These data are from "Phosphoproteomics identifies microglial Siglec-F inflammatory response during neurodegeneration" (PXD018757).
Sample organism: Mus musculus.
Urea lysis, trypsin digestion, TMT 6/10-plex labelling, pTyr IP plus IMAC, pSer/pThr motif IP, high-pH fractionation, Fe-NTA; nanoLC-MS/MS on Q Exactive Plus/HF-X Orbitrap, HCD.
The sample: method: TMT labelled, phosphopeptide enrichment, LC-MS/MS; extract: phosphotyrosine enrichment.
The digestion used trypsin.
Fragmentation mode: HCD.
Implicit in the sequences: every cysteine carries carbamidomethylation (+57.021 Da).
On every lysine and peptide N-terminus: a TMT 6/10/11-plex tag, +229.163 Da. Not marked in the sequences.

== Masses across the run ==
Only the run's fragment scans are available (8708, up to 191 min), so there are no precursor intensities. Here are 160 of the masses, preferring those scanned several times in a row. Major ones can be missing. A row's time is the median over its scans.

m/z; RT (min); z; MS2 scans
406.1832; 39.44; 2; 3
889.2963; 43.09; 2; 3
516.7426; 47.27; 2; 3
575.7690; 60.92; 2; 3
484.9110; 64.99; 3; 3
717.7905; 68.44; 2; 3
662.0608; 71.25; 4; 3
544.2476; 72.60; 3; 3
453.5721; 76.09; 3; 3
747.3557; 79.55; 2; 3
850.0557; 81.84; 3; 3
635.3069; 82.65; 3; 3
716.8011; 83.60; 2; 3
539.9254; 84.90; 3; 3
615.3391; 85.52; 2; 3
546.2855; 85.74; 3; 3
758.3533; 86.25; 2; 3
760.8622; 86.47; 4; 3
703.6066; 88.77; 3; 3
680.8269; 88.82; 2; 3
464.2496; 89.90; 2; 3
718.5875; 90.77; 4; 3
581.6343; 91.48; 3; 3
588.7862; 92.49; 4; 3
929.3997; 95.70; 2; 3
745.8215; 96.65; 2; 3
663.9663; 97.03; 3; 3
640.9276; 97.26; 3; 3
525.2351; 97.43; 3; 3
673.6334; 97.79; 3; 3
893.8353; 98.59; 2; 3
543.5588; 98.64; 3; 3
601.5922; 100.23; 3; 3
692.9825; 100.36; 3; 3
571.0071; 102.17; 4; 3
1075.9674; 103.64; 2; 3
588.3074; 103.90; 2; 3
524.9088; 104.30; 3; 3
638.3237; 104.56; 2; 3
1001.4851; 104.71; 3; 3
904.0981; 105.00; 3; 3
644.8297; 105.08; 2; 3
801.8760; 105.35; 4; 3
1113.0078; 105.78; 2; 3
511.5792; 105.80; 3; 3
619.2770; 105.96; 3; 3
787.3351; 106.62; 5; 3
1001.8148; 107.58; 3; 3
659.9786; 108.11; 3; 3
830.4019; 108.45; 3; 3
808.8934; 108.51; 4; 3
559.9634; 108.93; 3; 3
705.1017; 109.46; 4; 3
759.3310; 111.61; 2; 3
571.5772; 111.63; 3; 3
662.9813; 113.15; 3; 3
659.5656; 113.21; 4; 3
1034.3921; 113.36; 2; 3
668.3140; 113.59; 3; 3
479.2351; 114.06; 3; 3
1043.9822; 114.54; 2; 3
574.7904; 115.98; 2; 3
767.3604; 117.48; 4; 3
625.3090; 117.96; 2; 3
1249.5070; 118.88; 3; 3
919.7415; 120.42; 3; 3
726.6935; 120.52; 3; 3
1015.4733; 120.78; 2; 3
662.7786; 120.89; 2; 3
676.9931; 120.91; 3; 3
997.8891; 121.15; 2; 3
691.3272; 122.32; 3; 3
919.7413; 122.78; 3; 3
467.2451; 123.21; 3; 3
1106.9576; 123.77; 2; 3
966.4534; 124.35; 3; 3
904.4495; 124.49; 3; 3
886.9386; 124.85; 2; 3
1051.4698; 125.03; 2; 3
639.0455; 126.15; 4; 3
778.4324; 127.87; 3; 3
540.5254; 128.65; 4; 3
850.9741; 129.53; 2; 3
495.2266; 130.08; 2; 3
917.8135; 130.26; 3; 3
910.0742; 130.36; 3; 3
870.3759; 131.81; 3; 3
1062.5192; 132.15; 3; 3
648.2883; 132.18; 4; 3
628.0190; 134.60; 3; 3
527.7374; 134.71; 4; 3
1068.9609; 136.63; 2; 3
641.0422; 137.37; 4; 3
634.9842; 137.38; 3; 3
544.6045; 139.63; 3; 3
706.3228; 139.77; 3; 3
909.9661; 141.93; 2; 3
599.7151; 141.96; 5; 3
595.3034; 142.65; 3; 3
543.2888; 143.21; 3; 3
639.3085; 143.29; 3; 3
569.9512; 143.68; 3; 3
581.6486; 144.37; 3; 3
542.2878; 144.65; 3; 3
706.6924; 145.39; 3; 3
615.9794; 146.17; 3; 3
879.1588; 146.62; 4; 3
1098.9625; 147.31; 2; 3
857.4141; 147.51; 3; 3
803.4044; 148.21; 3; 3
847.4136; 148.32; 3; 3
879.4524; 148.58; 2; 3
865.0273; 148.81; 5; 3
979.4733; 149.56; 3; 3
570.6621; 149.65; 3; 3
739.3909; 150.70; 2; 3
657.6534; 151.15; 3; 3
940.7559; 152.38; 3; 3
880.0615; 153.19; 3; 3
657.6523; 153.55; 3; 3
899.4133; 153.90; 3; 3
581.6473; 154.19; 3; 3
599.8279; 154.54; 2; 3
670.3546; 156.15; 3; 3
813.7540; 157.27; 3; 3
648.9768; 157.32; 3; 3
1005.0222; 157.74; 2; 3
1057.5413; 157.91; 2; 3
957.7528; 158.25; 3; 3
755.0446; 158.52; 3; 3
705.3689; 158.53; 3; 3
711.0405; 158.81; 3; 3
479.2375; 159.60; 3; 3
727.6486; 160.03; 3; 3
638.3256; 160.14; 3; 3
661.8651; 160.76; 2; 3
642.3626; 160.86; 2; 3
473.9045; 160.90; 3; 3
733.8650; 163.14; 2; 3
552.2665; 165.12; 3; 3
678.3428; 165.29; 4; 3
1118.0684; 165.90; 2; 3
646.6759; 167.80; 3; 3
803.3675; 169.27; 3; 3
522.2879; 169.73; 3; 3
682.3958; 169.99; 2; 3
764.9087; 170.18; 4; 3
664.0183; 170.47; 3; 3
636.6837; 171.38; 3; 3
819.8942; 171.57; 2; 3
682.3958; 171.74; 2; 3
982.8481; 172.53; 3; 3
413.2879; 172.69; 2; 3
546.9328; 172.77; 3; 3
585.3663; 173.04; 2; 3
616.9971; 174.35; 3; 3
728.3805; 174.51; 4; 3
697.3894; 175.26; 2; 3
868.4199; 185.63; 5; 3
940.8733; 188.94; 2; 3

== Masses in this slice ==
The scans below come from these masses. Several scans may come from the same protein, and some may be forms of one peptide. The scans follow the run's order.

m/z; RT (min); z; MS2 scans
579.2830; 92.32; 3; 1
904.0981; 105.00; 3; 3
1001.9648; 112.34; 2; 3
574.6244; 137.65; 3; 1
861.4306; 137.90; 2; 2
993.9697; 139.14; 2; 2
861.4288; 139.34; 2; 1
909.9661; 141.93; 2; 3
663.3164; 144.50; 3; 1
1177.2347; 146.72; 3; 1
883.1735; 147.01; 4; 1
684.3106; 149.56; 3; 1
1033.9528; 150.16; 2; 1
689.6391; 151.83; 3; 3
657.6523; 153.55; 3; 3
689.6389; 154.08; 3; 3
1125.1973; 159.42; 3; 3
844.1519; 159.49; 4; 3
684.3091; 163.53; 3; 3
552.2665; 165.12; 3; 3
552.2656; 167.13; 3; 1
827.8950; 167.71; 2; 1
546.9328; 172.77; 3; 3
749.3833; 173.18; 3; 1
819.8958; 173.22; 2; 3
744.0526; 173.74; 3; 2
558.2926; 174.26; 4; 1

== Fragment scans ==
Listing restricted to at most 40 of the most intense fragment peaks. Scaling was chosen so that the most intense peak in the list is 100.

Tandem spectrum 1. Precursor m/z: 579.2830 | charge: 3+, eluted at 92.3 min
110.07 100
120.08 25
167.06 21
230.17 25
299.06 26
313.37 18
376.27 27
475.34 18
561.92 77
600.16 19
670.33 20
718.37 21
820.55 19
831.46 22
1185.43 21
Interpreted peaks: 376.27 [y1 +K]; 475.34 [y2 +V]; 718.37 [y3 +Y(+79.97)]; 831.46 [y4 +I]; 670.33 [b5-H3PO4]; 110.07 [immonium H]; 230.17 [tag ion]
Peptide: GS(+79.97)QEGHIY(+79.97)VK
Conf.: high

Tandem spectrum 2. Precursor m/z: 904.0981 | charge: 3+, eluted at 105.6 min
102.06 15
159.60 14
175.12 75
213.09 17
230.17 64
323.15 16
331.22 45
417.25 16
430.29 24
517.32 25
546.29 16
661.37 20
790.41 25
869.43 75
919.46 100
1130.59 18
Interpreted peaks: 175.12 [y1 +R]; 417.25 [y3 +LE]; 546.29 [y4 +E]; 869.43 [y7 +PPE]; 331.22 [b1 +T]; 430.29 [b2 +V]; 517.32 [b3 +S]; 661.37 [b5 +GS]; 790.41 [b6 +E]; 919.46 [b7 +E]; 213.09 [PD internal]; 102.06 [immonium E]; 230.17 [tag ion]
Peptide: TVSGSEEPLPDT(+79.97)YRPPEELER
Conf.: low
Not ruled out: TVSGSEEPLPDTY(+79.97)RPPEELER (low)
The site of the modification is ambiguous.

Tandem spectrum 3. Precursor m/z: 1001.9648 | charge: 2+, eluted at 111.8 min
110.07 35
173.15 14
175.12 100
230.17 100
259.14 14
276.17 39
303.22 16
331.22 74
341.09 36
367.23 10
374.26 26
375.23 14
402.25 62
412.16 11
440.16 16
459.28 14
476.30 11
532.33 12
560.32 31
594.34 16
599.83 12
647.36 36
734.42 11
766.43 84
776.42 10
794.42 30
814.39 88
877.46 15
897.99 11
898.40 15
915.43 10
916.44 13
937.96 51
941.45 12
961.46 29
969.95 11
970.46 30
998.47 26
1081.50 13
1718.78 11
Interpreted peaks: 175.12 [y1 +R]; 276.17 [y2 +T]; 375.23 [y3 +V]; 814.39 [y6 +PY(+79.97)V]; 915.43 [y7 +T]; 331.22 [b1 +T]; 402.25 [b2 +A]; 459.28 [b3 +G]; 560.32 [b4 +T]; 647.36 [b5 +S]; 794.42 [b6 +F]; 941.45 [b7 +M(+15.99)]; 259.14 [y2-NH3]; 898.40 [y7-NH3]; 998.47 [y8-CH4SO]; 776.42 [b6-H2O]; 877.46 [b7-CH4SO]; 303.22 [a1]; 374.26 [a2]; 532.33 [a4]; 766.43 [a6]; 341.09 [PY(+79.97) internal]; 440.16 [PY(+79.97)V internal]; 230.17 [tag ion]
Peptide: TAGTSFM(+15.99)M(+15.99)TPY(+79.97)VVTR
Conf.: medium
Not ruled out: TAGTSFM(+15.99)M(+15.99)T(+79.97)PYVVTR (very low)
The site of the modification is ambiguous.

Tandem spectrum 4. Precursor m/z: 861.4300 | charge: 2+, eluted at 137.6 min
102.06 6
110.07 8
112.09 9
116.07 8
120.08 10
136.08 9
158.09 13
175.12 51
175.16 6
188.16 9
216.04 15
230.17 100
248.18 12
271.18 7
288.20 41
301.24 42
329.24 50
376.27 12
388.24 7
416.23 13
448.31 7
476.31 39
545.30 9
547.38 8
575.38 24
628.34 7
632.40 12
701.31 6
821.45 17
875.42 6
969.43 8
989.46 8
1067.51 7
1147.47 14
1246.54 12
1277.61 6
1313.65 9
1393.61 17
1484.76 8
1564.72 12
Interpreted peaks: 175.12 [y1 +R]; 288.20 [y2 +L]; 545.30 [y5 +GAE]; 1147.47 [y10]; 1246.54 [y11 +V]; 1393.61 [y12 +F]; 329.24 [b1 +V]; 476.31 [b2 +F]; 575.38 [b3 +V]; 632.40 [b4 +G]; 875.42 [b5 +Y(+79.97)]; 989.46 [b6 +N]; 158.09 [y1-NH3]; 271.18 [y2-NH3]; 628.34 [y6-H2O]; 301.24 [a1]; 448.31 [a2]; 547.38 [a3]; 102.06 [immonium E]; 112.09 [immonium R-NH3]; 120.08 [immonium F]; 136.08 [immonium Y]; 216.04 [immonium Y(ph)]; 230.17 [tag ion]
Peptide: VFVGY(+79.97)NSTGAELR
Conf.: high

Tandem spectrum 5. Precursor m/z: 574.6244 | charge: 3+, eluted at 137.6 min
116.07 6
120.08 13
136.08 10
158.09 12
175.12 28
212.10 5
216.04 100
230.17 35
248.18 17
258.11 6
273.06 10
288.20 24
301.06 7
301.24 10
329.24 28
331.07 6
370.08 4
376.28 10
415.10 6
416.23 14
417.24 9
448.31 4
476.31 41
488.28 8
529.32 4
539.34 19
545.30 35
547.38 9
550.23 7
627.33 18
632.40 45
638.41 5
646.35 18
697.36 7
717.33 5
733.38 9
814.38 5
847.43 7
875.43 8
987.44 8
The same neutral mass as scan 4, in a different charge state and at about the same time. The peaks in common include scan 4's b1, b2, b4, b5, y1, y2 and y5.
Interpreted peaks: 175.12 [y1 +R]; 288.20 [y2 +L]; 417.24 [y3 +E]; 488.28 [y4 +A]; 545.30 [y5 +G]; 646.35 [y6 +T]; 733.38 [y7 +S]; 847.43 [y8 +N]; 329.24 [b1 +V]; 476.31 [b2 +F]; 632.40 [b4 +VG]; 875.43 [b5 +Y(+79.97)]; 158.09 [y1-NH3]; 301.24 [a1]; 448.31 [a2]; 547.38 [a3]; 258.11 [GAE internal]; 273.06 [GY(+79.97)-CO internal]; 301.06 [GY(+79.97) internal]; 415.10 [GY(+79.97)N internal]; 120.08 [immonium F]; 136.08 [immonium Y]; 216.04 [immonium Y(ph)]; 230.17 [tag ion]
Peptide: VFVGY(+79.97)NSTGAELR
Conf.: high

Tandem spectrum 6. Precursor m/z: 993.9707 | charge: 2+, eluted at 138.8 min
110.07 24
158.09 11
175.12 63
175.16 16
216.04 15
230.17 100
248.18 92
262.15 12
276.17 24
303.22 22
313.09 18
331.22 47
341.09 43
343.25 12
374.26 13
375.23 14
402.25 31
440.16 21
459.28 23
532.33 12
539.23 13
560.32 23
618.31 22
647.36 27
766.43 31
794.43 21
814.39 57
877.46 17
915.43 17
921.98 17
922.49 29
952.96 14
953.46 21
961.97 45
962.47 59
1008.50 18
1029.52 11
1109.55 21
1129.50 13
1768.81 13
Interpreted peaks: 175.12 [y1 +R]; 276.17 [y2 +T]; 375.23 [y3 +V]; 814.39 [y6 +PY(+79.97)V]; 915.43 [y7 +T]; 331.22 [b1 +T]; 402.25 [b2 +A]; 459.28 [b3 +G]; 560.32 [b4 +T]; 647.36 [b5 +S]; 794.43 [b6 +F]; 158.09 [y1-NH3]; 1129.50 [y9-CH4SO]; 877.46 [b7-CH4SO]; 1008.50 [b8-CH4SO]; 1109.55 [b9-CH4SO]; 303.22 [a1]; 374.26 [a2]; 532.33 [a4]; 766.43 [a6]; 961.97 [parent-CH4SO 2+]; 440.16 [PY(+79.97)V internal]; 539.23 [PY(+79.97)VV internal]; 216.04 [immonium Y(ph)]; 230.17 [tag ion]; 962.47 [parent-CH4SO 2+ isotope]
Peptide: TAGTSFM(+15.99)MTPY(+79.97)VVTR
Conf.: low
Not ruled out: TAGTSFMM(+15.99)TPY(+79.97)VVTR (low)
The site of the modification is ambiguous.

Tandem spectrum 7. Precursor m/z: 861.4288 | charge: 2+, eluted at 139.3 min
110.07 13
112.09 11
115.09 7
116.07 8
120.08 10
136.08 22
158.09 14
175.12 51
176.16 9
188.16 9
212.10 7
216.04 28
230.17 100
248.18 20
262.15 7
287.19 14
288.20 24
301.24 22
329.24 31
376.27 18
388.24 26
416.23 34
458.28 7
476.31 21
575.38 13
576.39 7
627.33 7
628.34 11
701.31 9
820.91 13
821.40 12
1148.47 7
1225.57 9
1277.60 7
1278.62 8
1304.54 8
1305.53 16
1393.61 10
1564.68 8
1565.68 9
Same precursor as scan 4, but 2 min later. Shared peaks include that scan's b1, b2, b3, y1, y2 and y12.
Interpreted peaks: 175.12 [y1 +R]; 288.20 [y2 +L]; 1393.61 [y12]; 329.24 [b1 +V]; 476.31 [b2 +F]; 575.38 [b3 +V]; 158.09 [y1-NH3]; 628.34 [y6-H2O]; 301.24 [a1]; 112.09 [immonium R-NH3]; 120.08 [immonium F]; 136.08 [immonium Y]; 216.04 [immonium Y(ph)]; 230.17 [tag ion]
Peptide: VFVGY(+79.97)NSTGAELR
Conf.: medium
Not ruled out: VFVGYNST(+79.97)GAELR (very low)
The site of the modification is ambiguous.

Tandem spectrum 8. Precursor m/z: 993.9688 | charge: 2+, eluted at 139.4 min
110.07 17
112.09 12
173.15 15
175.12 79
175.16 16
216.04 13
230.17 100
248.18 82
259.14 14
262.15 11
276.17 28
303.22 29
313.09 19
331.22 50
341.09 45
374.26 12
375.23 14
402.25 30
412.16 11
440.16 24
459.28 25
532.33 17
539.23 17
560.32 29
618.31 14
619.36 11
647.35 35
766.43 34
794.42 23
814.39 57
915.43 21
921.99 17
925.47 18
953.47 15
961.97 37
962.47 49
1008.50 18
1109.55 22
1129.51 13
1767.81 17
Interpreted peaks: 175.12 [y1 +R]; 276.17 [y2 +T]; 375.23 [y3 +V]; 814.39 [y6 +PY(+79.97)V]; 915.43 [y7 +T]; 331.22 [b1 +T]; 402.25 [b2 +A]; 459.28 [b3 +G]; 560.32 [b4 +T]; 647.35 [b5 +S]; 794.42 [b6 +F]; 925.47 [b7 +M]; 259.14 [y2-NH3]; 1129.51 [y9-CH4SO]; 1008.50 [b8-CH4SO]; 1109.55 [b9-CH4SO]; 303.22 [a1]; 374.26 [a2]; 532.33 [a4]; 619.36 [a5]; 766.43 [a6]; 961.97 [parent-CH4SO 2+]; 313.09 [PY(+79.97)-CO internal]; 341.09 [PY(+79.97) internal]; 440.16 [PY(+79.97)V internal]; 539.23 [PY(+79.97)VV internal]; 112.09 [immonium R-NH3]; 216.04 [immonium Y(ph)]; 230.17 [tag ion]; 962.47 [parent-CH4SO 2+ isotope]
Peptide: TAGTSFMM(+15.99)TPY(+79.97)VVTR
Conf.: fairly high

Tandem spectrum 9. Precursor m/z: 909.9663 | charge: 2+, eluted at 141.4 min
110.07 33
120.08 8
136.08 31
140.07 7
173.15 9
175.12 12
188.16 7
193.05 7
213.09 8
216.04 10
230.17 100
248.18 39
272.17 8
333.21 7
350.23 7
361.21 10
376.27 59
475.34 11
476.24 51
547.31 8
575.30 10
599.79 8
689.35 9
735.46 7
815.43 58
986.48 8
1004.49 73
Interpreted peaks: 376.27 [y1 +K]; 475.34 [y2 +V]; 815.43 [y4 +PY(+79.97)]; 361.21 [b1 +M]; 476.24 [b2 +D]; 575.30 [b3 +V]; 689.35 [b5 +GG]; 1004.49 [b8 +LSD]; 986.48 [b8-H2O]; 333.21 [a1]; 547.31 [a3]; 213.09 [DP internal]; 136.08 [immonium Y]; 216.04 [immonium Y(ph)]; 230.17 [tag ion]
Peptide: MDVGGLSDPY(+79.97)VK
Conf.: high

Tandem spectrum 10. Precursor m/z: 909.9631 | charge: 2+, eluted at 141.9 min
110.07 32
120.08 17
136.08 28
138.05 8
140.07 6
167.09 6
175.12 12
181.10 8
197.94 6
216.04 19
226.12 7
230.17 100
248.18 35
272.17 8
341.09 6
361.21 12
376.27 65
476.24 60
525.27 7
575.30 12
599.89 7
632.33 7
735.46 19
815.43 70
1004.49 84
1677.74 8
Same precursor as scan 9. Shared peaks include scan 9's b1, b2, b3, b8, y1 and y4.
Interpreted peaks: 376.27 [y1 +K]; 815.43 [y4 +PY(+79.97)V]; 361.21 [b1 +M]; 476.24 [b2 +D]; 575.30 [b3 +V]; 632.33 [b4 +G]; 1004.49 [b8]; 341.09 [PY(+79.97) internal]; 136.08 [immonium Y]; 216.04 [immonium Y(ph)]; 230.17 [tag ion]
Peptide: MDVGGLSDPY(+79.97)VK
Conf.: high

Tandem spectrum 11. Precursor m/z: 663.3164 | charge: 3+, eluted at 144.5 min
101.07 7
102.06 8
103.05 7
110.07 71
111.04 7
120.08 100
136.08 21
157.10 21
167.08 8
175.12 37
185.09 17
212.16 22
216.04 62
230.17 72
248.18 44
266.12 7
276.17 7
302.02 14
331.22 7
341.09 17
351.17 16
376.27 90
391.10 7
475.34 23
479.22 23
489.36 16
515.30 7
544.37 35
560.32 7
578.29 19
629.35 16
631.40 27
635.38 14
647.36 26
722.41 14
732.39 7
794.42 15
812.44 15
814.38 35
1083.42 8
Interpreted peaks: 175.12 [y1 +R]; 276.17 [y2 +T]; 814.38 [y6]; 331.22 [b1 +T]; 560.32 [b4 +AGT]; 647.36 [b5 +S]; 794.42 [b6 +F]; 629.35 [b5-H2O]; 120.08 [immonium F]; 136.08 [immonium Y]; 216.04 [immonium Y(ph)]; 230.17 [tag ion]
Peptide: TAGTSFM(+15.99)MTPY(+79.97)VVTR isolated at M+1
Conf.: medium

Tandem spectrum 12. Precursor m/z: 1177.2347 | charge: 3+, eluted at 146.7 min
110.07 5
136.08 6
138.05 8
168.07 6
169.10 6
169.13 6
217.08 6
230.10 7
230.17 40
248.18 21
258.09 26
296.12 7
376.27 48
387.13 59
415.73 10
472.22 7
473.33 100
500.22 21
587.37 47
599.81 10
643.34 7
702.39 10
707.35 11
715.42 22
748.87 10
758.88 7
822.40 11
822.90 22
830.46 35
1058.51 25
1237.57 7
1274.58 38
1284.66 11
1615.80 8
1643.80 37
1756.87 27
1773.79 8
Interpreted peaks: 376.27 [y1 +K]; 473.33 [y2 +P]; 587.37 [y3 +N]; 702.39 [y4 +D]; 1058.51 [y6 +LY(+79.97)]; 1274.58 [y8 +SE]; 1773.79 [y12]; 1237.57 [y18 2+]; 715.42 [b4]; 830.46 [b5 +D]; 415.73 [b5 2+]; 1284.66 [b9]; 707.35 [b10 2+ +E]; 1643.80 [b12 +TE]; 822.40 [b12 2+]; 1756.87 [b13 +I]; 748.87 [b11-H2O 2+]; 1615.80 [a12]; 217.08 [SE internal]; 230.10 [PC-CO internal]; 258.09 [PC internal]; 387.13 [PCE internal]; 500.22 [EIPC internal]; 136.08 [immonium Y]; 230.17 [tag ion]
Peptide: RTIDDEPVEETEIPCEISELY(+79.97)DNPK
Conf.: high

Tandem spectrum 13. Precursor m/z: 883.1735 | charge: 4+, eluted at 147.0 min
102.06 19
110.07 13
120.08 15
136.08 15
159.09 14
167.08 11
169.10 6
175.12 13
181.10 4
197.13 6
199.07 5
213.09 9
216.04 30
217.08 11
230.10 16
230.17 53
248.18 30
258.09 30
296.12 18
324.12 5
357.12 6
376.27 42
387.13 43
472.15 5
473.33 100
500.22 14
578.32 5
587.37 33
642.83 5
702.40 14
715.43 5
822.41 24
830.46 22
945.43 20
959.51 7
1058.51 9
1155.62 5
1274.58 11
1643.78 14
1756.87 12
Same neutral mass as scan 12, in a different charge state and at about the same time. The peaks in common include that scan's b12 2+, b13, y1, y2, y3, y4, y6 and y8.
Interpreted peaks: 376.27 [y1 +K]; 473.33 [y2 +P]; 587.37 [y3 +N]; 702.40 [y4 +D]; 945.43 [y5 +Y(+79.97)]; 1058.51 [y6 +L]; 1274.58 [y8 +SE]; 715.43 [b4]; 830.46 [b5 +D]; 959.51 [b6 +E]; 1155.62 [b8 +PV]; 578.32 [b8 2+]; 642.83 [b9 2+ +E]; 1643.78 [b12 +ETE]; 822.41 [b12 2+]; 1756.87 [b13 +I]; 197.13 [PV internal]; 199.07 [SE-H2O internal]; 217.08 [SE internal]; 230.10 [PC-CO internal]; 258.09 [PC internal]; 357.12 [LY(+79.97) internal]; 387.13 [PCE internal]; 472.15 [LY(+79.97)D internal]; 500.22 [EIPC internal]; 102.06 [immonium E]; 136.08 [immonium Y]; 216.04 [immonium Y(ph)]; 230.17 [tag ion]
Peptide: RTIDDEPVEETEIPCEISELY(+79.97)DNPK
Conf.: high

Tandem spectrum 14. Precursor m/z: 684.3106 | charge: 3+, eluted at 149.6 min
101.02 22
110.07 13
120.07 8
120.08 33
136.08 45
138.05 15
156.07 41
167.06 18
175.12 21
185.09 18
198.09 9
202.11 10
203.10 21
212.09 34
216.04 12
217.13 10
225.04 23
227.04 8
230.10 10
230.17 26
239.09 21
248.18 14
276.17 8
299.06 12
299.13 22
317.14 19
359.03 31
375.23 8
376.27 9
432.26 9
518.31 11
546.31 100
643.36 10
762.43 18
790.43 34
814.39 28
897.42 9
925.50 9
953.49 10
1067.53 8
Against scan 8, this peptide measures about 63.99 Da heavier. Shared peaks include that scan's y1, y2, y3 and y6.
Interpreted peaks: 175.12 [y1 +R]; 276.17 [y2 +T]; 375.23 [y3 +V]; 814.39 [y6 +PY(+79.97)V]; 897.42 [y7-H3PO4]; 120.08 [immonium F]; 136.08 [immonium Y]; 216.04 [immonium Y(ph)]; 230.17 [tag ion]
Peptide: TAGTSFMMT(+79.97)PY(+79.97)VVTR
Conf.: medium
Not ruled out: TAGTS(+79.97)FMMTPY(+79.97)VVTR (very low); TAGT(+79.97)SFMMTPY(+79.97)VVTR (very low)
The site of the modification is ambiguous.

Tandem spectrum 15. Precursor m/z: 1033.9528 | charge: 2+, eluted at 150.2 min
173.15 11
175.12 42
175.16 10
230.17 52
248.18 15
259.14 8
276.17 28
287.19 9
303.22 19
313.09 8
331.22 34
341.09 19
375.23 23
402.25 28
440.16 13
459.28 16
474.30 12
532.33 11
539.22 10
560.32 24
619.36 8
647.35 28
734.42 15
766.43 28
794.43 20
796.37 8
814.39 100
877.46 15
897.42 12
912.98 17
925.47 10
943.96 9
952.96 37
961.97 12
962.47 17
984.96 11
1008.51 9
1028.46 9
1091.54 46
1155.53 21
Against scan 8, this peptide measures about 79.97 Da heavier. Recurring here: that scan's b3, b4, b5, b6, y1, y2, y3 and y6.
Interpreted peaks: 175.12 [y1 +R]; 276.17 [y2 +T]; 375.23 [y3 +V]; 474.30 [y4 +V]; 814.39 [y6 +PY(+79.97)]; 331.22 [b1 +T]; 402.25 [b2 +A]; 459.28 [b3 +G]; 560.32 [b4 +T]; 647.35 [b5 +S]; 794.43 [b6 +F]; 259.14 [y2-NH3]; 796.37 [y6-H2O]; 897.42 [y7-H3PO4]; 1028.46 [y8-H3PO4]; 877.46 [b7-CH4SO]; 1008.51 [b8-CH4SO]; 1155.53 [b9-H3PO4]; 303.22 [a1]; 532.33 [a4]; 619.36 [a5]; 766.43 [a6]; 984.96 [parent-H3PO4 2+]; 313.09 [PY(+79.97)-CO internal]; 341.09 [PY(+79.97) internal]; 440.16 [PY(+79.97)V internal]; 539.22 [PY(+79.97)VV internal]; 230.17 [tag ion]
Peptide: TAGTSFM(+15.99)MT(+79.97)PY(+79.97)VVTR
Conf.: medium
Not ruled out: TAGTSFMM(+15.99)T(+79.97)PY(+79.97)VVTR (very low)
The site of the modification is ambiguous.

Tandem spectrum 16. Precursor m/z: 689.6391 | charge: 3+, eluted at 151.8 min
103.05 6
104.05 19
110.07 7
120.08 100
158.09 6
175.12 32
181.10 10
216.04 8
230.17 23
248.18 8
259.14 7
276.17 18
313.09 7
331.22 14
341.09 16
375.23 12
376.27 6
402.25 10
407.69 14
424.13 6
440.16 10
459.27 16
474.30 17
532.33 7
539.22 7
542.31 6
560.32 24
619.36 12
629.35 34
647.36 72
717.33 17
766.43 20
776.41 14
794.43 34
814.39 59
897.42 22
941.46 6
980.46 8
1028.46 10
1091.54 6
Compared with scan 8, this peptide measures about 79.97 Da heavier. Shared peaks include scan 8's b3, b4, b5, b6, y1, y2, y3 and y6.
Interpreted peaks: 175.12 [y1 +R]; 276.17 [y2 +T]; 375.23 [y3 +V]; 474.30 [y4 +V]; 717.33 [y5 +Y(+79.97)]; 814.39 [y6 +P]; 407.69 [y6 2+]; 331.22 [b1 +T]; 402.25 [b2 +A]; 459.27 [b3 +G]; 560.32 [b4 +T]; 647.36 [b5 +S]; 794.43 [b6 +F]; 941.46 [b7 +M(+15.99)]; 158.09 [y1-NH3]; 259.14 [y2-NH3]; 897.42 [y7-H3PO4]; 1028.46 [y8-H3PO4]; 542.31 [b4-H2O]; 629.35 [b5-H2O]; 776.41 [b6-H2O]; 532.33 [a4]; 619.36 [a5]; 766.43 [a6]; 313.09 [PY(+79.97)-CO internal]; 341.09 [PY(+79.97) internal]; 440.16 [PY(+79.97)V internal]; 539.22 [PY(+79.97)VV internal]; 104.05 [immonium M]; 120.08 [immonium F]; 216.04 [immonium Y(ph)]; 230.17 [tag ion]
Peptide: TAGTSFM(+15.99)MT(+79.97)PY(+79.97)VVTR
Conf.: high

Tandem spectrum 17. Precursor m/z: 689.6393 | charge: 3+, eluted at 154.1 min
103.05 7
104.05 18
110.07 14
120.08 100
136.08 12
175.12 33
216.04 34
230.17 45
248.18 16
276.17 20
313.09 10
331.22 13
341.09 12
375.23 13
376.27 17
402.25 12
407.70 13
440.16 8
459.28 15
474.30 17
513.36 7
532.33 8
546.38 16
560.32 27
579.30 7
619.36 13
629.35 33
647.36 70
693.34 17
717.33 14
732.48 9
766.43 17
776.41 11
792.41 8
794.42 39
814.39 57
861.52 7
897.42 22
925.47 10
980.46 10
Same precursor as scan 16, but 2 min later. A modification may sit on another residue here, which would move the fragments between the two sites. Shared peaks include scan 16's b6, y1, y2, y3, y4, y5, y6 and y6 2+.
Interpreted peaks: 175.12 [y1 +R]; 276.17 [y2 +T]; 375.23 [y3 +V]; 474.30 [y4 +V]; 717.33 [y5 +Y(+79.97)]; 814.39 [y6 +P]; 407.70 [y6 2+]; 331.22 [b1 +T]; 402.25 [b2 +A]; 459.28 [b3 +G]; 560.32 [b4 +T]; 647.36 [b5 +S]; 794.42 [b6 +F]; 897.42 [y7-H3PO4]; 629.35 [b5-H2O]; 776.41 [b6-H2O]; 532.33 [a4]; 619.36 [a5]; 766.43 [a6]; 313.09 [PY(+79.97)-CO internal]; 341.09 [PY(+79.97) internal]; 440.16 [PY(+79.97)V internal]; 104.05 [immonium M]; 120.08 [immonium F]; 136.08 [immonium Y]; 216.04 [immonium Y(ph)]; 230.17 [tag ion]
Peptide: TAGTSFMM(+15.99)T(+79.97)PY(+79.97)VVTR
Conf.: fairly high
Not ruled out: TAGTSFM(+15.99)MT(+79.97)PY(+79.97)VVTR (very low)
The site of the modification is ambiguous.

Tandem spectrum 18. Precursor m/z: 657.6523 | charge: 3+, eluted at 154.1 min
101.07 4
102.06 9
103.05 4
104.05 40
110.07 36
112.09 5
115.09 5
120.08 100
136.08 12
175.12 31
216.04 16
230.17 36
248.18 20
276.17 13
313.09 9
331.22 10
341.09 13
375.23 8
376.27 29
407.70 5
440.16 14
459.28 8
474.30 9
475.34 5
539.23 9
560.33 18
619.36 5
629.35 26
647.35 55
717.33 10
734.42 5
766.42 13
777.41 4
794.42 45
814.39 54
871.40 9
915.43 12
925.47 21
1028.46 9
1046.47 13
Compared with scan 8, the neutral mass is about 15.99 Da lighter. Shared peaks include scan 8's b5, b6, b7, y1, y2, y3, y6 and y7.
Interpreted peaks: 175.12 [y1 +R]; 276.17 [y2 +T]; 375.23 [y3 +V]; 474.30 [y4 +V]; 717.33 [y5 +Y(+79.97)]; 814.39 [y6 +P]; 407.70 [y6 2+]; 915.43 [y7 +T]; 1046.47 [y8 +M]; 331.22 [b1 +T]; 459.28 [b3 +AG]; 560.33 [b4 +T]; 647.35 [b5 +S]; 794.42 [b6 +F]; 925.47 [b7 +M]; 1028.46 [y8-H2O]; 629.35 [b5-H2O]; 619.36 [a5]; 313.09 [PY(+79.97)-CO internal]; 341.09 [PY(+79.97) internal]; 440.16 [PY(+79.97)V internal]; 539.23 [PY(+79.97)VV internal]; 104.05 [immonium M]; 112.09 [immonium R-NH3]; 120.08 [immonium F]; 136.08 [immonium Y]; 216.04 [immonium Y(ph)]; 230.17 [tag ion]
Peptide: TAGTSFMMTPY(+79.97)VVTR
Conf.: high

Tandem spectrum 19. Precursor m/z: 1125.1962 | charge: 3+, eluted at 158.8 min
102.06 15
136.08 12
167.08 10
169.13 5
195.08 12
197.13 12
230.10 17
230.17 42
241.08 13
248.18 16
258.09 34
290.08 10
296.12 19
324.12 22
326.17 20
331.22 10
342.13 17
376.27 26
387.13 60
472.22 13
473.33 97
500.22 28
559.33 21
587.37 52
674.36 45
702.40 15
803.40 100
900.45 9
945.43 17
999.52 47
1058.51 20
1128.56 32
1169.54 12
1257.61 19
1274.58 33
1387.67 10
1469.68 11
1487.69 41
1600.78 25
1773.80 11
Compared with scan 13, the neutral mass is about 156.10 Da lighter. Recurring here: that scan's y1, y2, y3, y4, y5, y6 and y8. Moved by the same mass: that scan's b4 to 559.33 (b3 here), b5 to 674.36 (b4 here), b6 to 803.40 (b5 here), b8 to 999.52 (b7 here), b12 to 1487.69 (b11 here).
Interpreted peaks: 376.27 [y1 +K]; 473.33 [y2 +P]; 587.37 [y3 +N]; 702.40 [y4 +D]; 945.43 [y5 +Y(+79.97)]; 1058.51 [y6 +L]; 1274.58 [y8 +SE]; 1387.67 [y9 +I]; 1773.80 [y12 +PCE]; 331.22 [b1 +T]; 559.33 [b3 +ID]; 674.36 [b4 +D]; 803.40 [b5 +E]; 900.45 [b6 +P]; 999.52 [b7 +V]; 1128.56 [b8 +E]; 1257.61 [b9 +E]; 1487.69 [b11 +TE]; 1600.78 [b12 +I]; 1169.54 [y7-H2O]; 1469.68 [b11-H2O]; 169.13 [PV-CO internal]; 197.13 [PV internal]; 230.10 [PC-CO internal]; 258.09 [PC internal]; 290.08 [CE internal]; 324.12 [DEP-H2O internal]; 326.17 [EPV internal]; 342.13 [DEP internal]; 387.13 [PCE internal]; 500.22 [EIPC internal]; 102.06 [immonium E]; 136.08 [immonium Y]; 230.17 [tag ion]
Peptide: TIDDEPVEETEIPCEISELY(+79.97)DNPK
Conf.: high

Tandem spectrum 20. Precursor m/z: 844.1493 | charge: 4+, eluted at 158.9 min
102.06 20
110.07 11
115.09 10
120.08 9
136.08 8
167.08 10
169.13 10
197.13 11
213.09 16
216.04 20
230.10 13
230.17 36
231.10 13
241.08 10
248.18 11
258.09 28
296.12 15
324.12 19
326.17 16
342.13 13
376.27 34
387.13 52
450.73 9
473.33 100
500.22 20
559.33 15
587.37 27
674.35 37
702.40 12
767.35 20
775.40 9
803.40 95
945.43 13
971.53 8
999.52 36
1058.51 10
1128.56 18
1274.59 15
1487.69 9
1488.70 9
The same neutral mass as scan 19, at another charge and at about the same time. Recurring here: that scan's b11, y1, y2, y3, y4, y5, y6 and y8.
Interpreted peaks: 376.27 [y1 +K]; 473.33 [y2 +P]; 587.37 [y3 +N]; 702.40 [y4 +D]; 945.43 [y5 +Y(+79.97)]; 1058.51 [y6 +L]; 1274.59 [y8 +SE]; 559.33 [b3 +TID]; 674.35 [b4 +D]; 803.40 [b5 +E]; 999.52 [b7 +PV]; 1128.56 [b8 +E]; 1487.69 [b11 +ETE]; 775.40 [a5]; 971.53 [a7]; 169.13 [PV-CO internal]; 197.13 [PV internal]; 213.09 [ET-H2O internal]; 230.10 [PC-CO internal]; 231.10 [ET internal]; 258.09 [PC internal]; 324.12 [DEP-H2O internal]; 326.17 [EPV internal]; 342.13 [DEP internal]; 387.13 [PCE internal]; 500.22 [EIPC internal]; 102.06 [immonium E]; 136.08 [immonium Y]; 216.04 [immonium Y(ph)]; 230.17 [tag ion]; 1488.70 [b11 isotope]
Peptide: TIDDEPVEETEIPCEISELY(+79.97)DNPK
Conf.: high

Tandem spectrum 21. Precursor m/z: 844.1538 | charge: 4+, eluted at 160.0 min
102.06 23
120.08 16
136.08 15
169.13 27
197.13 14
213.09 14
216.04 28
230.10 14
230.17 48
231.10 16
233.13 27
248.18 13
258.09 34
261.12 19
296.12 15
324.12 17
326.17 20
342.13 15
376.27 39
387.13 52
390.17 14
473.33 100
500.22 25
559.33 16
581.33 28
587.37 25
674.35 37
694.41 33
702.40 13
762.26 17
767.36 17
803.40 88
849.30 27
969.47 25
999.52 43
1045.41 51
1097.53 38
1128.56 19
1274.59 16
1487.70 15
The same precursor as scan 20. The peaks in common include that scan's b7, b8, b11, y1, y2, y3, y4 and y8.
Interpreted peaks: 376.27 [y1 +K]; 473.33 [y2 +P]; 587.37 [y3 +N]; 702.40 [y4 +D]; 1274.59 [y8]; 559.33 [b3 +TID]; 674.35 [b4 +D]; 803.40 [b5 +E]; 999.52 [b7 +PV]; 1128.56 [b8 +E]; 1487.70 [b11 +ETE]; 324.12 [DEP-H2O internal]; 326.17 [EPV internal]; 342.13 [DEP internal]; 387.13 [PCE internal]; 500.22 [EIPC internal]; 102.06 [immonium E]; 136.08 [immonium Y]; 216.04 [immonium Y(ph)]; 230.17 [tag ion]
Peptide: TIDDEPVEETEIPCEISELY(+79.97)DNPK
Conf.: fairly high

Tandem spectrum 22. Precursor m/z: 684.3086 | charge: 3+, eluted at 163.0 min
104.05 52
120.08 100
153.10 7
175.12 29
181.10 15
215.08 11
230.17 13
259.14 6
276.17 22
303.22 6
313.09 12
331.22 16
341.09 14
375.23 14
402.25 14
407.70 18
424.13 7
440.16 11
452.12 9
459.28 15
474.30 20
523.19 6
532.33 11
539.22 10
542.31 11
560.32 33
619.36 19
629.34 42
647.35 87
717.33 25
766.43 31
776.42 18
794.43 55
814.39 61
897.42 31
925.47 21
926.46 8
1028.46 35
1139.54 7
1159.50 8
Relative to scan 18, the neutral mass is about 79.97 Da heavier. Recurring here: scan 18's b7, y1, y2, y3, y4, y5, y6 and y6 2+.
Interpreted peaks: 175.12 [y1 +R]; 276.17 [y2 +T]; 375.23 [y3 +V]; 474.30 [y4 +V]; 717.33 [y5 +Y(+79.97)]; 814.39 [y6 +P]; 407.70 [y6 2+]; 331.22 [b1 +T]; 402.25 [b2 +A]; 459.28 [b3 +G]; 560.32 [b4 +T]; 647.35 [b5 +S]; 794.43 [b6 +F]; 925.47 [b7 +M]; 259.14 [y2-NH3]; 897.42 [y7-H3PO4]; 1028.46 [y8-H3PO4]; 1159.50 [y9-H3PO4]; 542.31 [b4-H2O]; 629.34 [b5-H2O]; 776.42 [b6-H2O]; 1139.54 [b9-H3PO4]; 303.22 [a1]; 532.33 [a4]; 619.36 [a5]; 766.43 [a6]; 313.09 [PY(+79.97)-CO internal]; 341.09 [PY(+79.97) internal]; 440.16 [PY(+79.97)V internal]; 539.22 [PY(+79.97)VV internal]; 104.05 [immonium M]; 120.08 [immonium F]; 230.17 [tag ion]
Peptide: TAGTSFMMT(+79.97)PY(+79.97)VVTR
Conf.: high

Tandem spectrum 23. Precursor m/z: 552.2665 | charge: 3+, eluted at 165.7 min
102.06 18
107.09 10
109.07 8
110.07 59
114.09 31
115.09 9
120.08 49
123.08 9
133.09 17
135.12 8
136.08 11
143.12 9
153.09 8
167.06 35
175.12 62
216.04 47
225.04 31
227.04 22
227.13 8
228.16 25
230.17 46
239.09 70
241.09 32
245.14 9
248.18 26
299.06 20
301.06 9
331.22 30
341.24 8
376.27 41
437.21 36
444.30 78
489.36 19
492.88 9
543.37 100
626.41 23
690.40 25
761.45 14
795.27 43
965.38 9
Interpreted peaks: 175.12 [y1 +R]; 437.21 [y3 +FD]; 795.27 [y5 +Y(+79.97)D]; 965.38 [y7 +AV]; 331.22 [b1 +T]; 444.30 [b2 +L]; 543.37 [b3 +V]; 690.40 [b4 +M(+15.99)]; 761.45 [b5 +A]; 626.41 [b4-CH4SO]; 120.08 [immonium F]; 136.08 [immonium Y]; 216.04 [immonium Y(ph)]; 230.17 [tag ion]
Peptide: TLVM(+15.99)AVY(+79.97)DFDR
Conf.: high

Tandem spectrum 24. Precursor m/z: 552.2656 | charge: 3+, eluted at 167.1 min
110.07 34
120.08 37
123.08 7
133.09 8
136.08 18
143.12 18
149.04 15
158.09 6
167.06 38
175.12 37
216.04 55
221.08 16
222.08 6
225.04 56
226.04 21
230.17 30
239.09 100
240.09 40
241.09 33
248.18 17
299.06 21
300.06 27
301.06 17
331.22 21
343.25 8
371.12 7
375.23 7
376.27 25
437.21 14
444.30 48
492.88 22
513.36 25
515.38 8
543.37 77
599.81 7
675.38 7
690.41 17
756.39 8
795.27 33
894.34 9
Same precursor as scan 23. The peaks in common include scan 23's b1, b2, b3, b4, y1, y3 and y5.
Interpreted peaks: 175.12 [y1 +R]; 437.21 [y3 +FD]; 795.27 [y5 +Y(+79.97)D]; 894.34 [y6 +V]; 331.22 [b1 +T]; 444.30 [b2 +L]; 543.37 [b3 +V]; 690.41 [b4 +M(+15.99)]; 158.09 [y1-NH3]; 515.38 [a3]; 120.08 [immonium F]; 136.08 [immonium Y]; 216.04 [immonium Y(ph)]; 230.17 [tag ion]
Peptide: TLVM(+15.99)AVY(+79.97)DFDR
Conf.: high

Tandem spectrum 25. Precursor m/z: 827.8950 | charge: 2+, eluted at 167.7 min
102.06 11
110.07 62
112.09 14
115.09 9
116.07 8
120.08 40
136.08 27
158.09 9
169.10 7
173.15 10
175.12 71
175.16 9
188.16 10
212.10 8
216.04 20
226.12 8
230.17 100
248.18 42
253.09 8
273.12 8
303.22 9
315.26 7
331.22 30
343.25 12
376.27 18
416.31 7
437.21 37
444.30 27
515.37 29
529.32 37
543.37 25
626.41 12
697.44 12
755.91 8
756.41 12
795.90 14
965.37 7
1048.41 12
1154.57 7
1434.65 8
Same neutral mass as scan 24, in a different charge state. Shared peaks include scan 24's b1, b2, b3, y1 and y3.
Interpreted peaks: 175.12 [y1 +R]; 437.21 [y3 +FD]; 965.37 [y7]; 331.22 [b1 +T]; 444.30 [b2 +L]; 543.37 [b3 +V]; 158.09 [y1-NH3]; 273.12 [y2-NH3]; 1048.41 [y8-CH4SO]; 626.41 [b4-CH4SO]; 697.44 [b5-CH4SO]; 1154.57 [b8-CH4SO]; 303.22 [a1]; 416.31 [a2]; 515.37 [a3]; 112.09 [immonium R-NH3]; 120.08 [immonium F]; 136.08 [immonium Y]; 216.04 [immonium Y(ph)]; 230.17 [tag ion]
Peptide: TLVM(+15.99)AVY(+79.97)DFDR
Conf.: high

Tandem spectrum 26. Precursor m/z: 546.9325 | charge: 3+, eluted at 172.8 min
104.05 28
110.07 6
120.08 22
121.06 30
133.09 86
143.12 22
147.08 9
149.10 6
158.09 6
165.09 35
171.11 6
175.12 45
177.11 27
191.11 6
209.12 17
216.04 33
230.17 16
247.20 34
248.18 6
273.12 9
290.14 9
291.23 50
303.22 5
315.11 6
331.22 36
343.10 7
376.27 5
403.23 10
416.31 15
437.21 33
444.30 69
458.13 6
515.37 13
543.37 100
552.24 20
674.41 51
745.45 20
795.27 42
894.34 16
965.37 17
Relative to scan 24, this peptide measures about 16.00 Da lighter. Shared peaks include scan 24's b1, b2, b3, y1, y3, y5 and y6. Moved by the same mass: that scan's b4 to 674.41.
Interpreted peaks: 175.12 [y1 +R]; 290.14 [y2 +D]; 437.21 [y3 +F]; 552.24 [y4 +D]; 795.27 [y5 +Y(+79.97)]; 894.34 [y6 +V]; 965.37 [y7 +A]; 331.22 [b1 +T]; 444.30 [b2 +L]; 543.37 [b3 +V]; 674.41 [b4 +M]; 745.45 [b5 +A]; 158.09 [y1-NH3]; 273.12 [y2-NH3]; 303.22 [a1]; 416.31 [a2]; 515.37 [a3]; 143.12 [AV-CO internal]; 171.11 [AV internal]; 315.11 [VY(+79.97)-CO internal]; 343.10 [VY(+79.97) internal]; 458.13 [VY(+79.97)D internal]; 104.05 [immonium M]; 120.08 [immonium F]; 216.04 [immonium Y(ph)]; 230.17 [tag ion]
Peptide: TLVMAVY(+79.97)DFDR
Conf.: high

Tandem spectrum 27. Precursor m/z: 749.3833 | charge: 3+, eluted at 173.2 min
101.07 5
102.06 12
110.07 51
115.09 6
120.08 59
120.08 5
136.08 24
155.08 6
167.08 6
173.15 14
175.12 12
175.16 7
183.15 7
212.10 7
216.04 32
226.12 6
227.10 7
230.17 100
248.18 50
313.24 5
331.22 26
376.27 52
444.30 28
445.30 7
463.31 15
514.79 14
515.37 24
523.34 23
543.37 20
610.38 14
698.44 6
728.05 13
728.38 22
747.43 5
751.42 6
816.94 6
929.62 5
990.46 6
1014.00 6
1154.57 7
Against scan 23, this peptide measures about 591.35 Da heavier. Recurring here: that scan's b1, b2 and b3.
Interpreted peaks: 376.27 [y1 +K]; 463.31 [y2 +S]; 610.38 [y3 +F]; 514.79 [y6 2+ +FDR]; 331.22 [b1 +T]; 444.30 [b2 +L]; 543.37 [b3 +V]; 445.30 [y2-H2O]; 1154.57 [b8-CH4SO]; 515.37 [a3]; 728.05 [parent-CH4SO 3+]; 120.08 [immonium F]; 136.08 [immonium Y]; 216.04 [immonium Y(ph)]; 230.17 [tag ion]; 728.38 [parent-CH4SO 3+ isotope]
Peptide: TLVM(+15.99)AVY(+79.97)DFDRFSK
Conf.: high

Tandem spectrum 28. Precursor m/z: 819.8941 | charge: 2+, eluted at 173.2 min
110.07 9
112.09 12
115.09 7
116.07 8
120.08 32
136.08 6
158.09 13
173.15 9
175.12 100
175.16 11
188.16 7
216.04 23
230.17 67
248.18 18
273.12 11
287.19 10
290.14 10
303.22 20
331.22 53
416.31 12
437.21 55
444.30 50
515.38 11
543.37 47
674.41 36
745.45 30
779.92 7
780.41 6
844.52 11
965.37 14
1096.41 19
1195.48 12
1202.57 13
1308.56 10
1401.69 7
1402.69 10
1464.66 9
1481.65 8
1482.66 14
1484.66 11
Same neutral mass as scan 26, at another charge and at about the same time. Shared peaks include scan 26's b2, b3, b4, b5, y1, y2, y3 and y7.
Interpreted peaks: 175.12 [y1 +R]; 290.14 [y2 +D]; 437.21 [y3 +F]; 965.37 [y7]; 1096.41 [y8 +M]; 1195.48 [y9 +V]; 1308.56 [y10 +L]; 331.22 [b1 +T]; 444.30 [b2 +L]; 543.37 [b3 +V]; 674.41 [b4 +M]; 745.45 [b5 +A]; 844.52 [b6 +V]; 1202.57 [b8 +Y(+79.97)D]; 1464.66 [b10 +FD]; 158.09 [y1-NH3]; 273.12 [y2-NH3]; 303.22 [a1]; 416.31 [a2]; 515.38 [a3]; 112.09 [immonium R-NH3]; 120.08 [immonium F]; 136.08 [immonium Y]; 216.04 [immonium Y(ph)]; 230.17 [tag ion]
Peptide: TLVMAVY(+79.97)DFDR
Conf.: high

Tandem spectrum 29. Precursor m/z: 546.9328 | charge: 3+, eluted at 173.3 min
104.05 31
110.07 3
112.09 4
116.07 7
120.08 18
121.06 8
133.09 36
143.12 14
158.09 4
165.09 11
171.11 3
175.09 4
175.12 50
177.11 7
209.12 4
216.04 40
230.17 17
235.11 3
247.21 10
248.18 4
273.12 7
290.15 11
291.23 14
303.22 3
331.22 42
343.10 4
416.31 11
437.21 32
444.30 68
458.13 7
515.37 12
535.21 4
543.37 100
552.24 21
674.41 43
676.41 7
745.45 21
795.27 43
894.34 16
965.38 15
The same precursor as scan 26. The peaks in common include scan 26's b5, y1, y2, y3, y4, y5, y6 and y7.
Interpreted peaks: 175.12 [y1 +R]; 290.15 [y2 +D]; 437.21 [y3 +F]; 552.24 [y4 +D]; 795.27 [y5 +Y(+79.97)]; 894.34 [y6 +V]; 965.38 [y7 +A]; 331.22 [b1 +T]; 444.30 [b2 +L]; 543.37 [b3 +V]; 674.41 [b4 +M]; 745.45 [b5 +A]; 158.09 [y1-NH3]; 273.12 [y2-NH3]; 535.21 [y4-NH3]; 303.22 [a1]; 416.31 [a2]; 515.37 [a3]; 143.12 [AV-CO internal]; 171.11 [AV internal]; 343.10 [VY(+79.97) internal]; 458.13 [VY(+79.97)D internal]; 104.05 [immonium M]; 112.09 [immonium R-NH3]; 120.08 [immonium F]; 216.04 [immonium Y(ph)]; 230.17 [tag ion]
Peptide: TLVMAVY(+79.97)DFDR
Conf.: high

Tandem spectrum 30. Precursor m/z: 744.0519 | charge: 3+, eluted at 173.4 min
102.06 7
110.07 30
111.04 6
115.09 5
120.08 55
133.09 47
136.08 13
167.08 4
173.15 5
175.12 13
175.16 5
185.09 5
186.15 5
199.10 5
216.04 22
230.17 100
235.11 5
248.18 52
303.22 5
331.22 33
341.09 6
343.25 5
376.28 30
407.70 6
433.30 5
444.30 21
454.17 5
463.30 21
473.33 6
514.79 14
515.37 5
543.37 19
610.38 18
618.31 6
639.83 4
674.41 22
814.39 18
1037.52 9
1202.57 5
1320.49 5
Relative to scan 27, the neutral mass is about 15.99 Da lighter. Recurring here: scan 27's b1, b2, b3, y1, y2, y3 and y6 2+.
Interpreted peaks: 376.28 [y1 +K]; 463.30 [y2 +S]; 610.38 [y3 +F]; 514.79 [y6 2+ +FDR]; 331.22 [b1 +T]; 444.30 [b2 +L]; 543.37 [b3 +V]; 674.41 [b4 +M]; 1202.57 [b8]; 303.22 [a1]; 515.37 [a3]; 120.08 [immonium F]; 136.08 [immonium Y]; 216.04 [immonium Y(ph)]; 230.17 [tag ion]
Peptide: TLVMAVY(+79.97)DFDRFSK
Conf.: high

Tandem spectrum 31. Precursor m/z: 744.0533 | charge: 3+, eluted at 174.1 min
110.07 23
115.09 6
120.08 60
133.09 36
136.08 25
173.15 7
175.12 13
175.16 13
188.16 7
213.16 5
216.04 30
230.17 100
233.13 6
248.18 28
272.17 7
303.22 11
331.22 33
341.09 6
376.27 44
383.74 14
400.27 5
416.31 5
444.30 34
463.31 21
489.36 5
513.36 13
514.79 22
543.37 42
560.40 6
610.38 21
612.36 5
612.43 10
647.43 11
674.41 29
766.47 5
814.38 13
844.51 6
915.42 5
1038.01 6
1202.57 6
Same precursor as scan 30. Recurring here: scan 30's b2, b3, b4, b8, y1, y2, y3 and y6 2+.
Interpreted peaks: 376.27 [y1 +K]; 463.31 [y2 +S]; 610.38 [y3 +F]; 766.47 [y4 +R]; 383.74 [y4 2+]; 514.79 [y6 2+ +FD]; 331.22 [b1 +T]; 444.30 [b2 +L]; 543.37 [b3 +V]; 674.41 [b4 +M]; 844.51 [b6 +AV]; 1202.57 [b8 +Y(+79.97)D]; 303.22 [a1]; 416.31 [a2]; 213.16 [LV internal]; 120.08 [immonium F]; 136.08 [immonium Y]; 216.04 [immonium Y(ph)]; 230.17 [tag ion]
Peptide: TLVMAVY(+79.97)DFDRFSK
Conf.: high

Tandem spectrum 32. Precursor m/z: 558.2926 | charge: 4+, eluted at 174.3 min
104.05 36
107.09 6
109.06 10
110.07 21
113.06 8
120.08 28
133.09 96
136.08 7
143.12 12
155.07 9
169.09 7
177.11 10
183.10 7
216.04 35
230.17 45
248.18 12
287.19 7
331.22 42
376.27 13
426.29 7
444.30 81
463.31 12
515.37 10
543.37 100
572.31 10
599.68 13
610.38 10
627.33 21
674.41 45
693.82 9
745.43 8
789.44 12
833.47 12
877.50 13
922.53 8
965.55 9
Same neutral mass as scan 31, in a different charge state and at about the same time. The peaks in common include scan 31's b1, b2, b3, b4, y1, y2 and y3.
Interpreted peaks: 376.27 [y1 +K]; 463.31 [y2 +S]; 610.38 [y3 +F]; 572.31 [y7 2+]; 693.82 [y8 2+ +Y(+79.97)]; 331.22 [b1 +T]; 444.30 [b2 +L]; 543.37 [b3 +V]; 674.41 [b4 +M]; 426.29 [b2-H2O]; 515.37 [a3]; 104.05 [immonium M]; 120.08 [immonium F]; 136.08 [immonium Y]; 216.04 [immonium Y(ph)]; 230.17 [tag ion]
Peptide: TLVMAVY(+79.97)DFDRFSK
Conf.: high

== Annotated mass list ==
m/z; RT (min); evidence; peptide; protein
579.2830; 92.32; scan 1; GS(+79.97)QEGHIY(+79.97)VK; Opalin
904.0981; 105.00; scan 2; TVSGSEEPLPDT(+79.97)YRPPEELER (site uncertain); Opalin
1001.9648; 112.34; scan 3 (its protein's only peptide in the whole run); TAGTSFM(+15.99)M(+15.99)TPY(+79.97)VVTR (site uncertain); Mapk8 (or a close relative) (rests on one peptide)
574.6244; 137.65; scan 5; VFVGY(+79.97)NSTGAELR; Syt1
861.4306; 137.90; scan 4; VFVGY(+79.97)NSTGAELR; Syt1
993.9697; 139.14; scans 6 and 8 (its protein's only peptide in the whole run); TAGTSFMM(+15.99)TPY(+79.97)VVTR; Mapk8 (or a close relative) (rests on one peptide)
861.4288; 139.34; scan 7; VFVGY(+79.97)NSTGAELR (site uncertain); Syt1
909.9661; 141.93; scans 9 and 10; MDVGGLSDPY(+79.97)VK; Syt1 (or a close relative)
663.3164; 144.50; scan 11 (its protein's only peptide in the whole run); TAGTSFM(+15.99)MTPY(+79.97)VVTR isolated at M+1 (uncertain); Mapk8 (or a close relative), if the peptide is right (rests on one peptide)
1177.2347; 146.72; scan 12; RTIDDEPVEETEIPCEISELY(+79.97)DNPK; Opalin
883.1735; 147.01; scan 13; RTIDDEPVEETEIPCEISELY(+79.97)DNPK; Opalin
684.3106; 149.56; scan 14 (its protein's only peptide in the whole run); TAGTSFMMT(+79.97)PY(+79.97)VVTR (site uncertain); Mapk8 (or a close relative) (rests on one peptide)
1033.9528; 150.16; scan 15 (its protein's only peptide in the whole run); TAGTSFM(+15.99)MT(+79.97)PY(+79.97)VVTR (site uncertain); Mapk8 (or a close relative) (rests on one peptide)
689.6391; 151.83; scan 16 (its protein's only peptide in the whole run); TAGTSFM(+15.99)MT(+79.97)PY(+79.97)VVTR; Mapk8 (or a close relative) (rests on one peptide)
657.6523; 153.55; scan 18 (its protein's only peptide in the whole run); TAGTSFMMTPY(+79.97)VVTR; Mapk8 (or a close relative) (rests on one peptide)
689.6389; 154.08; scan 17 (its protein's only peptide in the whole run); TAGTSFMM(+15.99)T(+79.97)PY(+79.97)VVTR (site uncertain); Mapk8 (or a close relative) (rests on one peptide)
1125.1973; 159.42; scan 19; TIDDEPVEETEIPCEISELY(+79.97)DNPK; Opalin
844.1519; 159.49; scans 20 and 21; TIDDEPVEETEIPCEISELY(+79.97)DNPK; Opalin
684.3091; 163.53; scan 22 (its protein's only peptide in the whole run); TAGTSFMMT(+79.97)PY(+79.97)VVTR; Mapk8 (or a close relative) (rests on one peptide)
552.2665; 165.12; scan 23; TLVM(+15.99)AVY(+79.97)DFDR; Syt1
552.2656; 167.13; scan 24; TLVM(+15.99)AVY(+79.97)DFDR; Syt1
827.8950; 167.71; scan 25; TLVM(+15.99)AVY(+79.97)DFDR; Syt1
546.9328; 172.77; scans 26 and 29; TLVMAVY(+79.97)DFDR; Syt1
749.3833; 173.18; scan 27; TLVM(+15.99)AVY(+79.97)DFDRFSK; Syt1
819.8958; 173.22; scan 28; TLVMAVY(+79.97)DFDR; Syt1
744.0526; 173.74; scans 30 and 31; TLVMAVY(+79.97)DFDRFSK; Syt1
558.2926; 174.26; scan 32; TLVMAVY(+79.97)DFDRFSK; Syt1

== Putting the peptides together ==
- Scans 1, 2, 12, 13, 19, 20 and 21: 4 peptides of Opalin (Opalin, Q7M750). These scans cover residues 58-82 and 99-129 of its 143 residues.
- Scans 4, 5, 7, 9, 10, 23, 24, 25, 26, 27, 28, 29, 30, 31 and 32: 4 peptides of Synaptotagmin-1 (Syt1, P46096). These scans cover residues 223-236, 302-313 and 376-388 of its 421 residues. 1 of the peptides could also come from a close relative.